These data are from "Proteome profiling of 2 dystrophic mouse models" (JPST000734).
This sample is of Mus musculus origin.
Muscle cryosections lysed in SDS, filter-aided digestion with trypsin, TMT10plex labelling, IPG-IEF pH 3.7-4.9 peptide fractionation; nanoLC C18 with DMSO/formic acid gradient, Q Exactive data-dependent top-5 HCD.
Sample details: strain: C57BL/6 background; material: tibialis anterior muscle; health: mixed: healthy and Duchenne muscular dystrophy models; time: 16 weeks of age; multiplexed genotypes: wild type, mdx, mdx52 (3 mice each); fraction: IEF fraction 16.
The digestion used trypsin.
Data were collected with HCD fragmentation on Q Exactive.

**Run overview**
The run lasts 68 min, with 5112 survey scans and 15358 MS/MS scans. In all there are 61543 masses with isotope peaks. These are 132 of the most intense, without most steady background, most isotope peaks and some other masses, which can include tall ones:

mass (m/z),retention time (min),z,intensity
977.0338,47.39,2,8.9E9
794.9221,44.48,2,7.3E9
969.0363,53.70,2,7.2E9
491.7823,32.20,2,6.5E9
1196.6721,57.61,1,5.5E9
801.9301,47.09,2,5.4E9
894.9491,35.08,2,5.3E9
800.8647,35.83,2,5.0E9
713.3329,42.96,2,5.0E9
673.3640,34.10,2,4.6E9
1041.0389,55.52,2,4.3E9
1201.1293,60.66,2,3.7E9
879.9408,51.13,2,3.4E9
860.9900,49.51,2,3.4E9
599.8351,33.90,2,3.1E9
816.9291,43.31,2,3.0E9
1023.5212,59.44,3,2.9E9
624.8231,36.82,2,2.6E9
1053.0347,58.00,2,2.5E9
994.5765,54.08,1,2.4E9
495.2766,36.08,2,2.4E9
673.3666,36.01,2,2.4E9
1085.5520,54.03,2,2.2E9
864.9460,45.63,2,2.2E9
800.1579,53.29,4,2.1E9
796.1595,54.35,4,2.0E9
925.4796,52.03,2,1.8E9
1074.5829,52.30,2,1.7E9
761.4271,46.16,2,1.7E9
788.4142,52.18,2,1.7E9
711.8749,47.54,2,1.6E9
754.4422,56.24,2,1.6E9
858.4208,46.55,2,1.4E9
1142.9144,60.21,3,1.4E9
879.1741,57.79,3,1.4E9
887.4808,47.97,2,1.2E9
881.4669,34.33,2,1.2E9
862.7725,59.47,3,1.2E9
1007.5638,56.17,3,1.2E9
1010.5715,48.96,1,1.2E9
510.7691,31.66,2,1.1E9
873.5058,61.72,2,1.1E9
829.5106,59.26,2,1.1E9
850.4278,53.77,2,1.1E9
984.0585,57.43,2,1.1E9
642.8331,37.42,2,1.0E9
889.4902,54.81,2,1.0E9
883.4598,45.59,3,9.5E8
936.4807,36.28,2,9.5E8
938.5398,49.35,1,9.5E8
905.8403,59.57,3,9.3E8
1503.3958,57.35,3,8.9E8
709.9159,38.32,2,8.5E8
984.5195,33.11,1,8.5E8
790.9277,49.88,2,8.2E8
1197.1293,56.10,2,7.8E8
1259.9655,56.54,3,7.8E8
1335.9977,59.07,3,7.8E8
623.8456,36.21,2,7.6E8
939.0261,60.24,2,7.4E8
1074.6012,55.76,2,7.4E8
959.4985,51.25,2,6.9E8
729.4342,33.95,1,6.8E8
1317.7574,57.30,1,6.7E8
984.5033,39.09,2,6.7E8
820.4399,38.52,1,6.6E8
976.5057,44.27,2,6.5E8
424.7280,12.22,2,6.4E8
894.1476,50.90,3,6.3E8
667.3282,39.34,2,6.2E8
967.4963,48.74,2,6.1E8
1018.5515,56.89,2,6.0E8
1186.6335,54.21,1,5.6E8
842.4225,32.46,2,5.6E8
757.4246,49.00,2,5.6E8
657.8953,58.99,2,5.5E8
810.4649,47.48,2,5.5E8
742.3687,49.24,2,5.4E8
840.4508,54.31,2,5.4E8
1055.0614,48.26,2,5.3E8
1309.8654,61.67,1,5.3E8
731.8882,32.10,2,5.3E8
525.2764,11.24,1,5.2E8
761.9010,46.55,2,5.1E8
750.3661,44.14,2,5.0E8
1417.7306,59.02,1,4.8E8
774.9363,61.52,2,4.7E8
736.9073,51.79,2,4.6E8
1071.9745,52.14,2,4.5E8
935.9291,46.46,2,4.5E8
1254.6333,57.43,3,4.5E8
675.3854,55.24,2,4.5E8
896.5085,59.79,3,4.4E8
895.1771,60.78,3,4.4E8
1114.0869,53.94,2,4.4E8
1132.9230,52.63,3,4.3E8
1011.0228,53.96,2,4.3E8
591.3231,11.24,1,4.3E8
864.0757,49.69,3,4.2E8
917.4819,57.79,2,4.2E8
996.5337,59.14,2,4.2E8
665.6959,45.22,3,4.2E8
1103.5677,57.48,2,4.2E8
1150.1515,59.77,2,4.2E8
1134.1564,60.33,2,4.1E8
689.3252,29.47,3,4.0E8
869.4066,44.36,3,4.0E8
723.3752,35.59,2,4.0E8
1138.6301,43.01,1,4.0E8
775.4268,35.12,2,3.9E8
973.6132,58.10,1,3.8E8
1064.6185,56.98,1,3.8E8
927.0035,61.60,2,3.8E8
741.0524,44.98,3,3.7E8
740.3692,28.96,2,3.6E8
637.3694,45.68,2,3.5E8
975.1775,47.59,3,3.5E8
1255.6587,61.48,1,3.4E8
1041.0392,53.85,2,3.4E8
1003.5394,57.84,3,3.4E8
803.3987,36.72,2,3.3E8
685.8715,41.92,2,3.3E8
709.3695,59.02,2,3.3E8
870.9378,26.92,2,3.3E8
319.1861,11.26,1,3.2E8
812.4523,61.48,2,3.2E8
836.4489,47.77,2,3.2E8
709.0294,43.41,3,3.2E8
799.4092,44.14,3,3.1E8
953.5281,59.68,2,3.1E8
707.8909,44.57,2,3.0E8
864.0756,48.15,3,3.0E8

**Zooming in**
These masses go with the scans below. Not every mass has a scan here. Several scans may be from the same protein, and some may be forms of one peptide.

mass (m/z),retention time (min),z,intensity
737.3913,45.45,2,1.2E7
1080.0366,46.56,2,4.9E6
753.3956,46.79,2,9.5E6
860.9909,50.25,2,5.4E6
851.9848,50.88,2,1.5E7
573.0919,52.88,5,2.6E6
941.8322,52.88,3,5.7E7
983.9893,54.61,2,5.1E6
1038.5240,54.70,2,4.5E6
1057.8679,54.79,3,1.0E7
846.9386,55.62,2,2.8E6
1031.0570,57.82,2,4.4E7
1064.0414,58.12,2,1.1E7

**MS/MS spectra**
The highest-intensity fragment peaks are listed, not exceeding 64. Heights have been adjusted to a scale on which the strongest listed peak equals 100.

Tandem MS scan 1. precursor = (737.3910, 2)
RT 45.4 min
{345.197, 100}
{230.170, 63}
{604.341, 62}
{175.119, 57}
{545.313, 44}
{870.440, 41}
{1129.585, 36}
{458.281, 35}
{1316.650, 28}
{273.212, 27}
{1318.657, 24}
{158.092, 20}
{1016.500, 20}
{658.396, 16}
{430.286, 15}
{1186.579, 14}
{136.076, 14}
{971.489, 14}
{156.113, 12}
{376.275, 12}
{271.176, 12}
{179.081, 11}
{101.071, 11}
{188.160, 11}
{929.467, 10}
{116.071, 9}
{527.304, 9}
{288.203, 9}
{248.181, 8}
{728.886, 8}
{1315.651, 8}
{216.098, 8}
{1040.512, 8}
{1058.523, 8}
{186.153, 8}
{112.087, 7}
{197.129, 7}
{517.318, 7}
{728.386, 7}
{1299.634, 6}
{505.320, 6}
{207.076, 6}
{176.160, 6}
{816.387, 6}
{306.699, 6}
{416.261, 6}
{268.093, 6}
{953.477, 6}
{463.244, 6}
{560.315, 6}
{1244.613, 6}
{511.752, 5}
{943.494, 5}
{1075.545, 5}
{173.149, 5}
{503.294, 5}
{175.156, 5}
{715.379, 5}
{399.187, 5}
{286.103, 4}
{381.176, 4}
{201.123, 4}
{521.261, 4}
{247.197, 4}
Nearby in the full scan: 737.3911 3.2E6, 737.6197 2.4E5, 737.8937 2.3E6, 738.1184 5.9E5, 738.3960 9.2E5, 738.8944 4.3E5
Possible identities:
#1 (+229.16)-DLSID(-18.01)DTSQIR: 45%
#2 (+229.16)-DLSIDD(-18.01)TSQIR: 45%
Too few site-determining ions to place the modification firmly.
Source protein: Titin (Ttn, A2ASS6)
Peaks accounted for (first sequence): immonium Q = 101.071, immonium R-NH3 = 112.087, y1-NH3 = 158.092, y1 = 175.119, int LS = 201.123, int SQ = 216.098, cleaved tag = 230.170, y2-NH3 = 271.176, y2 = 288.203, b1 = 345.197, y3 = 416.261, a2 = 430.286, b2 = 458.281, y4 = 503.294, a3 = 517.318, b3-H2O = 527.304, b3 = 545.313, y5 = 604.341, b4 = 658.396, p-H2O++ = 728.386, p-H2O++ 13C = 728.886, y7 = 816.387, b6 = 870.440, y8 = 929.467, a7 = 943.494, b7-H2O = 953.477, b7 = 971.489, y9 = 1016.500, b8-H2O = 1040.512, b8 = 1058.523, y10 = 1129.585, b9 = 1186.579

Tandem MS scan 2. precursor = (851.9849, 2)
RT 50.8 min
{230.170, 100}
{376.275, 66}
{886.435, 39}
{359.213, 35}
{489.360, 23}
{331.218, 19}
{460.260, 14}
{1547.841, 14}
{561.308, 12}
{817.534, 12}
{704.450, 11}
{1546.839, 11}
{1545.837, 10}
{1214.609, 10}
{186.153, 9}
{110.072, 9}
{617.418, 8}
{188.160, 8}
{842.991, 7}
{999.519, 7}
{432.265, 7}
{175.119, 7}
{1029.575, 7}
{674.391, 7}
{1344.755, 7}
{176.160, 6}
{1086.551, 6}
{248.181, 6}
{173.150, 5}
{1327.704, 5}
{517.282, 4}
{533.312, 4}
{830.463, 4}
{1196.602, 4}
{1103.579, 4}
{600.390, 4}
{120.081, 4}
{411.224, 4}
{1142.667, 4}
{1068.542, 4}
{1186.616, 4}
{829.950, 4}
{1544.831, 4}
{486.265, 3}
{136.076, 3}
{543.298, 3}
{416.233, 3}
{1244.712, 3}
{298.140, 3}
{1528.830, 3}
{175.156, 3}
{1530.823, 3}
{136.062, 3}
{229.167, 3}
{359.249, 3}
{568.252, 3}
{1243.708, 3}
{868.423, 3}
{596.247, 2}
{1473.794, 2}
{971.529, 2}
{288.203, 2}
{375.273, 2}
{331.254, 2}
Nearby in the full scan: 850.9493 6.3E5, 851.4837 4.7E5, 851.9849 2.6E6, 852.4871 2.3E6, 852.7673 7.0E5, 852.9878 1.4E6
Possible identities:
#1 (+229.16)-ETTLD(-18.01)DISQIK(+229.16): 50%
#2 (+229.16)-ETTLDD(-18.01)ISQIK(+229.16): 40%
Too few site-determining ions to place the modification firmly.
Source protein: Titin (Ttn, A2ASS6)
Peaks accounted for (first sequence): cleaved tag = 230.170, a1 = 331.218, b1 = 359.213, y1-NH3 = 359.249, y1 = 376.275, a2 = 432.265, b2 = 460.260, y2 = 489.360, a3 = 533.312, b3-H2O = 543.298, b3 = 561.308, y3-NH3 = 600.390, y3 = 617.418, b4 = 674.391, y4 = 704.450, y5 = 817.534, b6-H2O = 868.423, b6 = 886.435, a7 = 971.529, b7 = 999.519, y7 = 1029.575, b8-H2O = 1068.542, b8 = 1086.551, y8 = 1142.667, a9 = 1186.616, b9-H2O = 1196.602, b9 = 1214.609, y9 = 1243.708, y9 13C = 1244.712, b10 = 1327.704, y10 = 1344.755

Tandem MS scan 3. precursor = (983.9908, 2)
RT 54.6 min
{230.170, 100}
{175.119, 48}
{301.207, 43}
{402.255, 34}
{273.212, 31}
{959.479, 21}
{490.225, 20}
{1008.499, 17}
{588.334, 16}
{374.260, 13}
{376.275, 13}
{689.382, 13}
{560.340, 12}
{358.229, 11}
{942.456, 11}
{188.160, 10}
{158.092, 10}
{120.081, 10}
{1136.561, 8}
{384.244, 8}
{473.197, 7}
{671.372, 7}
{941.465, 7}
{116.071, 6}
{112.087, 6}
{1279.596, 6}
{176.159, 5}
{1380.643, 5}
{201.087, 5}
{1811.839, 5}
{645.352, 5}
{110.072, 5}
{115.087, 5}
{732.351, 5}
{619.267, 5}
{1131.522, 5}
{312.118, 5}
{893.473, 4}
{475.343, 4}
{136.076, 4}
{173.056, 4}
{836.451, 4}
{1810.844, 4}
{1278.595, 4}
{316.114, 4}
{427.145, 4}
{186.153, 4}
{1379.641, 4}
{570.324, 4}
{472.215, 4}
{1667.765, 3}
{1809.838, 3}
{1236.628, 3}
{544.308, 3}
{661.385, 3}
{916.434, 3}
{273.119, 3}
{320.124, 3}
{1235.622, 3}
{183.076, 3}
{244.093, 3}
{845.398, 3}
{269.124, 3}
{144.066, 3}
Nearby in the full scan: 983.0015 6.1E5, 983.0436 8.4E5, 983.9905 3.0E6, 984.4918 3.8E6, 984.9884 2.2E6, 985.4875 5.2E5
Possible identities:
#1 (+229.16)-ATWTFGDQVLEE(+14.02)GDR: 80%
#2 (+229.16)-ATWTFGDQVLEEGD(+14.02)R: 5%
Too few site-determining ions to place the modification firmly.
Source protein: Titin (Ttn, A2ASS6)
Peaks accounted for (first sequence): immonium R-NH3 = 112.087, immonium F = 120.081, y1-NH3 = 158.092, int GD = 173.056, y1 = 175.119, int E(+14.02)G-H2O = 183.076, int E(+14.02)G = 201.087, cleaved tag = 230.170, int DQ = 244.093, y2-NH3 = 273.119, a1 = 273.212, b1 = 301.207, int E(+14.02)GD = 316.114, int FGD = 320.124, a2 = 374.260, b2-H2O = 384.244, b2 = 402.255, y4-H2O = 472.215, y4-NH3 = 473.197, y4 = 490.225, a3 = 560.340, b3-H2O = 570.324, b3 = 588.334, y5 = 619.267, a4 = 661.385, b4-H2O = 671.372, b4 = 689.382, y6 = 732.351, b5 = 836.451, b6 = 893.473, y8-H2O = 941.465, y8-NH3 = 942.456, y8 = 959.479, b7 = 1008.499, y10 = 1131.522, b8 = 1136.561, b9 = 1235.622, b9 13C = 1236.628, y11 = 1278.595, y11 13C = 1279.596, y12 = 1379.641, y12 13C = 1380.643

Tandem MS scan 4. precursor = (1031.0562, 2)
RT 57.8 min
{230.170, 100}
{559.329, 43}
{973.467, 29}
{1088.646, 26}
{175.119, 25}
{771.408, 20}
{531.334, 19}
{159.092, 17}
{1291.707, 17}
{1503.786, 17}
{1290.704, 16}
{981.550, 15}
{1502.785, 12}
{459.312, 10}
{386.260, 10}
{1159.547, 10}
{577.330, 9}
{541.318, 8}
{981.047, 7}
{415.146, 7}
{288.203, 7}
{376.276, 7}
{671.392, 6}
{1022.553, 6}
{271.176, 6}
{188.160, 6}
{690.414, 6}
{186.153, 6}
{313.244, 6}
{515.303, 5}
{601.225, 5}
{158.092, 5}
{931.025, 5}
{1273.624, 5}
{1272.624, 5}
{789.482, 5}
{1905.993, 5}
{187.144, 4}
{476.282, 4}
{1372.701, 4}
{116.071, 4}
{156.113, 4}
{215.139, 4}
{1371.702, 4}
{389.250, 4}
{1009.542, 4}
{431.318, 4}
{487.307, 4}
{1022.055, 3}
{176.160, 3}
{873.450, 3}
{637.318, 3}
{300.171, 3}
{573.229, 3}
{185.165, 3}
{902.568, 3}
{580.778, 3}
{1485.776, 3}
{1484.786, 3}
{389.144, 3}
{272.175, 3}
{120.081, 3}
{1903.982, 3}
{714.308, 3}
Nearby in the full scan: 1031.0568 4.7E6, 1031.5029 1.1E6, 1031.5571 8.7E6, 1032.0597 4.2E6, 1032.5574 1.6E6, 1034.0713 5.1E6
Possible identities:
#1 (+229.16)-TK(+100.02)PDSDWIVITSTLR: 90%
Source protein: Titin (Ttn, A2ASS6)
Peaks accounted for: y1-NH3 = 158.092, immonium W = 159.092, y1 = 175.119, int IT-CO = 187.144, int IT = 215.139, cleaved tag = 230.170, y2-NH3 = 271.176, int WI-CO = 272.175, y2 = 288.203, int WI = 300.171, int SDW = 389.144, y3 = 389.250, int PDSD = 415.146, y4 = 476.282, a2 = 531.334, b2-H2O = 541.318, b2 = 559.329, y5 = 577.330, int PDSDW = 601.225, y6 = 690.414, int PDSDWI = 714.308, b4 = 771.408, y7 = 789.482, y8 = 902.568, b6 = 973.467, p-H2O++ = 1022.055, p-NH3++ = 1022.553, y9 = 1088.646, b7 = 1159.547, b8 = 1272.624, b8 13C = 1273.624, y11 = 1290.704, y11 13C = 1291.707, b9 = 1371.702, b9 13C = 1372.701, b10 = 1484.786, b10 13C = 1485.776, y13 = 1502.785, y13 13C = 1503.786

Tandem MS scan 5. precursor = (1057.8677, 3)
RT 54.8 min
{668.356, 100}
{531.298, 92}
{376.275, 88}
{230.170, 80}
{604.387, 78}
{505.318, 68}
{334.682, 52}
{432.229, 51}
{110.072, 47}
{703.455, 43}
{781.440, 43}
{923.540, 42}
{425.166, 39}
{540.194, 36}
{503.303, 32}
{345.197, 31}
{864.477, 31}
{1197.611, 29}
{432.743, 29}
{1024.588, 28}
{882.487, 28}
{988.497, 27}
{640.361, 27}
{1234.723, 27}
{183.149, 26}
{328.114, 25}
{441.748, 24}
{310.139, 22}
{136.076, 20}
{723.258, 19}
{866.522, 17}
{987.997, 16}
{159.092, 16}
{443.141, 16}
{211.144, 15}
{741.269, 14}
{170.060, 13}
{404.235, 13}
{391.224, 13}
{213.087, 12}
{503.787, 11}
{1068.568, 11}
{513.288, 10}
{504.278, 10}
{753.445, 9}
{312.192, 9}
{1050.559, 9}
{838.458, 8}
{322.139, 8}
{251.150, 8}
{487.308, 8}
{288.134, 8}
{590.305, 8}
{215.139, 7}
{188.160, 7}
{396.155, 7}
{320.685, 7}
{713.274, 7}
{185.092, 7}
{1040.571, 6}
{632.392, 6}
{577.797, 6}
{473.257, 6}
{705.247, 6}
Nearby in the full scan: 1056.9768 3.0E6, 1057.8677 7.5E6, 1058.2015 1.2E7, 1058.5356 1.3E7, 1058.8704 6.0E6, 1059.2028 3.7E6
Possible identities:
#1 (+229.16)-DSVHLTWEPPDDDGGSPLTGYVVEK(+229.16): 99%
Source protein: Titin (Ttn, A2ASS6)
Peaks accounted for: immonium H = 110.072, immonium Y = 136.076, immonium W = 159.092, int PL-CO = 183.149, int SP = 185.092, int PL = 211.144, int PD = 213.087, int LT = 215.139, cleaved tag = 230.170, int HL = 251.150, int TW = 288.134, int PPD = 310.139, int PLT = 312.192, int TGY = 322.139, int PDD = 328.114, b4++ = 334.682, b1 = 345.197, y1 = 376.275, b5++ = 391.224, a2 = 404.235, int PPDD = 425.166, b2 = 432.229, b6-H2O++ = 432.743, b6++ = 441.748, int PDDD = 443.141, y2-H2O = 487.308, a3 = 503.303, y7-H2O++ = 503.787, y2 = 505.318, b3-H2O = 513.288, b3 = 531.298, int PPDDD = 540.194, b8-H2O++ = 590.305, y3 = 604.387, a4 = 640.361, b4 = 668.356, y4 = 703.455, a5 = 753.445, b5 = 781.440, b6-H2O = 864.477, y5 = 866.522, b6 = 882.487, y6 = 923.540, y17++ = 987.997, y17++ 13C = 988.497, y7 = 1024.588, a7 = 1040.571, b7-H2O = 1050.559, b7 = 1068.568, b8 = 1197.611, y9 = 1234.723

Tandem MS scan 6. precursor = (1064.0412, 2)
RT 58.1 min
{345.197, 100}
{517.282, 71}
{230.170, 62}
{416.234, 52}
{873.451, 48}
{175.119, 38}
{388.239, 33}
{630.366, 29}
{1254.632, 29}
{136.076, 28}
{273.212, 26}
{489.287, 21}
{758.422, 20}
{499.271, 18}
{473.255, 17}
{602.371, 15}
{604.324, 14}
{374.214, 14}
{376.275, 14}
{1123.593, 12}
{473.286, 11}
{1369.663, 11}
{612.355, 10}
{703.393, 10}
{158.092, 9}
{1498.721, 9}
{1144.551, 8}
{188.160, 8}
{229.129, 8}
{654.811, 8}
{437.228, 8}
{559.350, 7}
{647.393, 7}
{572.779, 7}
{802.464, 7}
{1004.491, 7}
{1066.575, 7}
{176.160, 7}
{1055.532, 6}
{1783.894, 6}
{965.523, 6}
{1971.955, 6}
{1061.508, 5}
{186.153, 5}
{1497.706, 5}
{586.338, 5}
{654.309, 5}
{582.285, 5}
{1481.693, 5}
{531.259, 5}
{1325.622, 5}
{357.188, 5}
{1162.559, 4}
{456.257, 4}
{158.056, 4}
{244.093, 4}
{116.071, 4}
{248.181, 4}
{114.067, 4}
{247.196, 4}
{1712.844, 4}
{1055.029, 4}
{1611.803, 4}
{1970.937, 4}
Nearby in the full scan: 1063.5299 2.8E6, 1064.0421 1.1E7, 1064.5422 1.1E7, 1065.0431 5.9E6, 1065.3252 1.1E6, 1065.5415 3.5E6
Possible identities:
#1 (+229.16)-DATLQDMGTYVVMVGAAR: 99%
Source protein: Titin (Ttn, A2ASS6)
Peaks accounted for: immonium Y = 136.076, y1-NH3 = 158.092, y1 = 175.119, y2-NH3 = 229.129, cleaved tag = 230.170, int QD = 244.093, b1 = 345.197, y4-NH3 = 357.188, y4 = 374.214, a2 = 388.239, b2 = 416.234, y5-NH3 = 456.257, y5 = 473.286, a3 = 489.287, b3-H2O = 499.271, b3 = 517.282, a4 = 602.371, y6 = 604.324, b4-H2O = 612.355, b4 = 630.366, y7 = 703.393, b5 = 758.422, y8 = 802.464, b6 = 873.451, y9 = 965.523, b7 = 1004.491, p-H2O++ = 1055.029, p-NH3++ = 1055.532, b8 = 1061.508, y10 = 1066.575, y11 = 1123.593, b9-H2O = 1144.551, b9 = 1162.559, y12 = 1254.632, b10 = 1325.622, y13 = 1369.663, y14 = 1497.706, y14 13C = 1498.721

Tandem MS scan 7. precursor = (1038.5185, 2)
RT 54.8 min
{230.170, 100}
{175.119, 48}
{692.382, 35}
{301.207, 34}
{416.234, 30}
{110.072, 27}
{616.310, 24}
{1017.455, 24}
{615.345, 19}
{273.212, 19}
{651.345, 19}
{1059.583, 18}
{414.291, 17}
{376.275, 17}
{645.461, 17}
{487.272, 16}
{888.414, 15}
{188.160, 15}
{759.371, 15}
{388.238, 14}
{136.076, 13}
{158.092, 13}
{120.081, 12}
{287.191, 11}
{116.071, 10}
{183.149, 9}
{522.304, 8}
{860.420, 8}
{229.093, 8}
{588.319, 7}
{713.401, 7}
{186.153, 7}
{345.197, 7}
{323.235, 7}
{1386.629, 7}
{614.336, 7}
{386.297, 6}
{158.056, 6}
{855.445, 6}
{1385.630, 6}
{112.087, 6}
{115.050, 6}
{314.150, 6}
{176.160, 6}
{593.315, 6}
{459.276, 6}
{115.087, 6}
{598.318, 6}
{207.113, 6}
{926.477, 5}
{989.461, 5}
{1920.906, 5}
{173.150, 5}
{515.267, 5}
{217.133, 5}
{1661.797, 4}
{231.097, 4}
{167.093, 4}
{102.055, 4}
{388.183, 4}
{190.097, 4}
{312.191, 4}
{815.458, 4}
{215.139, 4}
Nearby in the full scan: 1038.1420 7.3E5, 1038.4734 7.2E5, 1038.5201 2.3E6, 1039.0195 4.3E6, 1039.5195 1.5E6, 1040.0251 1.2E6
Possible identities:
#1 (+229.16)-GEAEE(+14.02)EEPFSLPLTER: 85%
Source protein: Titin (Ttn, A2ASS6)
Peaks accounted for: immonium E = 102.055, immonium R-NH3 = 112.087, immonium F = 120.081, y1-NH3 = 158.092, y1 = 175.119, cleaved tag = 230.170, b1 = 287.191, int PLT = 312.191, y3-NH3 = 388.183, a2 = 388.238, b2 = 416.234, a3 = 459.276, b3 = 487.272, a4 = 588.319, y5-NH3 = 598.318, y5 = 615.345, b4 = 616.310, b5 = 759.371, y7 = 815.458, a6 = 860.420, b6 = 888.414, a7 = 989.461, b7 = 1017.455, y9 = 1059.583

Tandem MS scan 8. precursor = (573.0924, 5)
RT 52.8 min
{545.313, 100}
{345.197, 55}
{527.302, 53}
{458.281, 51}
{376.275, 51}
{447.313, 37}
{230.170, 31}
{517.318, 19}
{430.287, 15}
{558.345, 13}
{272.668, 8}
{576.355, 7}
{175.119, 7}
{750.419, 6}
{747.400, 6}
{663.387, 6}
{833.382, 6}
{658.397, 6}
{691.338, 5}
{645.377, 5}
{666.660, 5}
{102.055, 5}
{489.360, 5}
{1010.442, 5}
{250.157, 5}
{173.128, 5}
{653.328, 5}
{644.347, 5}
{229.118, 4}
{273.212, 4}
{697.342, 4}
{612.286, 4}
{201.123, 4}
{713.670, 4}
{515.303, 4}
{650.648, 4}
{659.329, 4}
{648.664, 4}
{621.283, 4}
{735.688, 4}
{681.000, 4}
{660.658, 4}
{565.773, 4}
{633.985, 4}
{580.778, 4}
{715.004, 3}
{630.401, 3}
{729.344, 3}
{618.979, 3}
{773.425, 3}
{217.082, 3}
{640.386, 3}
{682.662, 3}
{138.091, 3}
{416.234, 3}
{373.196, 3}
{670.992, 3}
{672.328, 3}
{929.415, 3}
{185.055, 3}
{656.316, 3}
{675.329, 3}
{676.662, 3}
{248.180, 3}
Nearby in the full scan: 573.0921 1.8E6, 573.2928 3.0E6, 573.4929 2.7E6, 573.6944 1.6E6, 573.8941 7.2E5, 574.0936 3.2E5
Possible identities:
#1 (+229.16)-DLSIDDTSQIRVEAMGISSEAK(+229.16) with a calcium ion in place of two protons (+37.947 Da) (unlocalised): 40%
Source protein: Titin (Ttn, A2ASS6), if the peptide is right
Peaks accounted for: immonium E = 102.055, int LS-CO = 173.128, int LS = 201.123, int DT = 217.082, int ID = 229.118, cleaved tag = 230.170, b1 = 345.197, y1 = 376.275, a2 = 430.287, y2 = 447.313, b2 = 458.281, a3 = 517.318, b3-H2O = 527.302, b3 = 545.313, y3-H2O = 558.345, y3 = 576.355, a4 = 630.401, b4-H2O = 640.386, y4-H2O = 645.377, b4 = 658.397, y4 = 663.387, y5 = 750.419, b5 = 773.425

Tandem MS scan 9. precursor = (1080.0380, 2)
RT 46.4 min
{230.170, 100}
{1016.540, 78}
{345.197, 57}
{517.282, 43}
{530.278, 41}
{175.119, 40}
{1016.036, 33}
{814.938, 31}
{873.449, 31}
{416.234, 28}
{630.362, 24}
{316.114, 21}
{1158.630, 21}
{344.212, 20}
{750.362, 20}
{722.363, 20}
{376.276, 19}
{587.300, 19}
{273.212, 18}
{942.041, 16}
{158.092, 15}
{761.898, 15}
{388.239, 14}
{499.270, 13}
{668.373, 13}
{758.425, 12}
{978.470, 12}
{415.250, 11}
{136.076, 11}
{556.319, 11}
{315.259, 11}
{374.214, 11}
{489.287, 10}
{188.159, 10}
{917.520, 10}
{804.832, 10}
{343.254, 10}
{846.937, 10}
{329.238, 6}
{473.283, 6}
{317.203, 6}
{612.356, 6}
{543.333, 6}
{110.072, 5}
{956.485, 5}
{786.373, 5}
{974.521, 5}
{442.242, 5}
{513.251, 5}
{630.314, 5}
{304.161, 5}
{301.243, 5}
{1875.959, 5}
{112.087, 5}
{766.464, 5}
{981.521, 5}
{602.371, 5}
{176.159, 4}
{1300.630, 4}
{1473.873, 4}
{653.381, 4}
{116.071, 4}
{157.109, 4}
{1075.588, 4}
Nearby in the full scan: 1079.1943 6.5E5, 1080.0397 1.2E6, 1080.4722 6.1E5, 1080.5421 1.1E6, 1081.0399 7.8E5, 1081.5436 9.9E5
Compared with scan 6, this peptide measures about 31.99 Da heavier. Recurring here: that scan's b2, b3, b4, b5, b6, y1, y4 and y5.
Possible identities:
#1 (+229.16)-DATLQDM(+15.99)GTYVVM(+15.99)VGAAR: 99%
Source protein: Titin (Ttn, A2ASS6)
Peaks accounted for: immonium R-NH3 = 112.087, immonium Y = 136.076, y1-H2O = 157.109, y1-NH3 = 158.092, y1 = 175.119, cleaved tag = 230.170, a1 = 317.203, b1 = 345.197, y4 = 374.214, a2 = 388.239, b2 = 416.234, y5 = 473.283, a3 = 489.287, b3-H2O = 499.270, b3 = 517.282, y6-CH4SO = 556.319, a4 = 602.371, b4-H2O = 612.356, b4 = 630.362, b5 = 758.425, b6 = 873.449, y9-CH4SO = 917.520, b7-CH4SO = 956.485, y9 = 981.521, y11-CH4SO = 1075.588

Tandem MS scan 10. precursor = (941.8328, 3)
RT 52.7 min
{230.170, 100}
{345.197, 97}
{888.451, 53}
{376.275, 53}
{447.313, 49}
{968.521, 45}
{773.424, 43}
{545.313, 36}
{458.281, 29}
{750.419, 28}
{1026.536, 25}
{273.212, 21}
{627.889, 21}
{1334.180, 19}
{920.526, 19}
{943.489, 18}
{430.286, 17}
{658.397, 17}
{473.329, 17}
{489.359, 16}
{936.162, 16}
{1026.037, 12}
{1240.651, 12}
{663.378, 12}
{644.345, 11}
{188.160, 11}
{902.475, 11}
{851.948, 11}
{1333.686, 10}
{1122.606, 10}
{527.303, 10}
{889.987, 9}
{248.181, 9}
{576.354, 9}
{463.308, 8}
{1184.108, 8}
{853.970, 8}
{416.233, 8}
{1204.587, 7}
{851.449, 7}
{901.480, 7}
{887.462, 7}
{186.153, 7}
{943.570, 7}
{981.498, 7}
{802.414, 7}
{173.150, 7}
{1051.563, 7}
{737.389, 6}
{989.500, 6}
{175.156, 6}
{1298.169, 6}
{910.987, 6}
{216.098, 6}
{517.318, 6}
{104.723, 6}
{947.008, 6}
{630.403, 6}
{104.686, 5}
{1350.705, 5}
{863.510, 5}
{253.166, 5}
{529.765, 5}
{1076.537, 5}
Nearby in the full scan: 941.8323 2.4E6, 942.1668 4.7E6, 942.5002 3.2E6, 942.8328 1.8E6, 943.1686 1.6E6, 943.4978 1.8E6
Possible identities:
#1 (+229.16)-DLSIDDTSQIRVEAMGISSEAK(+229.16): 99%
Source protein: Titin (Ttn, A2ASS6)
Peaks accounted for: int SQ = 216.098, cleaved tag = 230.170, b1 = 345.197, y1 = 376.275, a2 = 430.286, y2 = 447.313, b2 = 458.281, a3 = 517.318, b3-H2O = 527.303, b3 = 545.313, y3 = 576.354, a4 = 630.403, b4 = 658.397, b11++ = 737.389, y5 = 750.419, b5 = 773.424, b13++ = 851.449, b13++ 13C = 851.948, y6 = 863.510, b6 = 888.451, y7 = 920.526, p-NH3+++ = 936.162, y16++ = 968.521, b7 = 989.500, y17++ = 1026.037, y17++ 13C = 1026.536, y8 = 1051.563, b8 = 1076.537, y9 = 1122.606, b9 = 1204.587, y11-NH3 = 1333.686, y11 = 1350.705

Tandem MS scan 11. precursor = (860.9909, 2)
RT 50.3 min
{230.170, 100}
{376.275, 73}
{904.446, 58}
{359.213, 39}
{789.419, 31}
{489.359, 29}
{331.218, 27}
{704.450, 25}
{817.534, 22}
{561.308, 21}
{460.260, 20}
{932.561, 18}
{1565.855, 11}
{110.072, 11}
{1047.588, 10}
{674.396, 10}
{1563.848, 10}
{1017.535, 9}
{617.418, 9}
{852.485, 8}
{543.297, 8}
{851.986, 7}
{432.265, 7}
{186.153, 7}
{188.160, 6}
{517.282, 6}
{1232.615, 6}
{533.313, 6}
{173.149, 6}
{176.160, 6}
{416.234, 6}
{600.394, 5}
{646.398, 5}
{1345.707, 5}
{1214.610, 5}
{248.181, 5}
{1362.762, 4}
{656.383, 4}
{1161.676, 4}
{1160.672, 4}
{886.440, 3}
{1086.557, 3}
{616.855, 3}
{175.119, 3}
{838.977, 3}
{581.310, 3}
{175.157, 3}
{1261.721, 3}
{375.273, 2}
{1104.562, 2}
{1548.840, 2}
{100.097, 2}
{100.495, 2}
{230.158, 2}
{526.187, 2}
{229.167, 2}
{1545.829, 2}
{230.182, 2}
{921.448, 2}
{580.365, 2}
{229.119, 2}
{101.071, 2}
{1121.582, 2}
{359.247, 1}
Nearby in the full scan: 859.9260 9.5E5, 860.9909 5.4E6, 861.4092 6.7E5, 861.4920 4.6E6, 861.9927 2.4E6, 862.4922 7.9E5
Possible identities:
#1 (+229.16)-ETTLDDISQIK(+229.16): 99%
Source protein: Titin (Ttn, A2ASS6)
Peaks accounted for: immonium Q = 101.071, int LD = 229.119, cleaved tag = 230.170, a1 = 331.218, b1 = 359.213, y1-NH3 = 359.247, y1 = 376.275, a2 = 432.265, b2 = 460.260, y2 = 489.359, a3 = 533.313, b3-H2O = 543.297, b3 = 561.308, y3-NH3 = 600.394, y3 = 617.418, a4 = 646.398, b4-H2O = 656.383, b4 = 674.396, y4 = 704.450, b5 = 789.419, y5 = 817.534, p-H2O++ = 851.986, p-H2O++ 13C = 852.485, b6-H2O = 886.440, b6 = 904.446, y6 = 932.561, b7 = 1017.535, y7 = 1047.588, b8-H2O = 1086.557, b8 = 1104.562, y8 = 1160.672, y8 13C = 1161.676, b9-H2O = 1214.610, b9 = 1232.615, y9 = 1261.721, b10 = 1345.707, y10 = 1362.762

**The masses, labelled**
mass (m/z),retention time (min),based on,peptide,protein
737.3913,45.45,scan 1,(+229.16)-DLSID(-18.01)DTSQIR (site uncertain),Ttn
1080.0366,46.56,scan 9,(+229.16)-DATLQDM(+15.99)GTYVVM(+15.99)VGAAR,Ttn
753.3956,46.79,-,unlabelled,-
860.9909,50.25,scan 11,(+229.16)-ETTLDDISQIK(+229.16),Ttn
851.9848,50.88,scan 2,(+229.16)-ETTLD(-18.01)DISQIK(+229.16) (site uncertain),Ttn
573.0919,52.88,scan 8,(+229.16)-DLSIDDTSQIRVEAMGISSEAK(+229.16) with a calcium ion in place of two protons (+37.947 Da); the site is not settled (only a guess),"Ttn, if the peptide is right"
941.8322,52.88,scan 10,(+229.16)-DLSIDDTSQIRVEAMGISSEAK(+229.16),Ttn
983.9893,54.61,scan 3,(+229.16)-ATWTFGDQVLEE(+14.02)GDR (site uncertain),Ttn
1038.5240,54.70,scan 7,(+229.16)-GEAEE(+14.02)EEPFSLPLTER,Ttn
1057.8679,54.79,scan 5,(+229.16)-DSVHLTWEPPDDDGGSPLTGYVVEK(+229.16),Ttn
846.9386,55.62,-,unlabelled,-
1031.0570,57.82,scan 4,(+229.16)-TK(+100.02)PDSDWIVITSTLR,Ttn
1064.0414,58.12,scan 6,(+229.16)-DATLQDMGTYVVMVGAAR,Ttn

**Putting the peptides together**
- Scans 1, 2, 3, 4, 5, 6, 7, 9, 10 and 11: 8 peptides of Titin (Ttn, A2ASS6). These scans cover residues 13423-13433, 13778-13799, 14401-14418, 15215-15229, 15291-15315, 16527-16542 and 16633-16647 of its 35213 residues. Scan 8 may belong here too.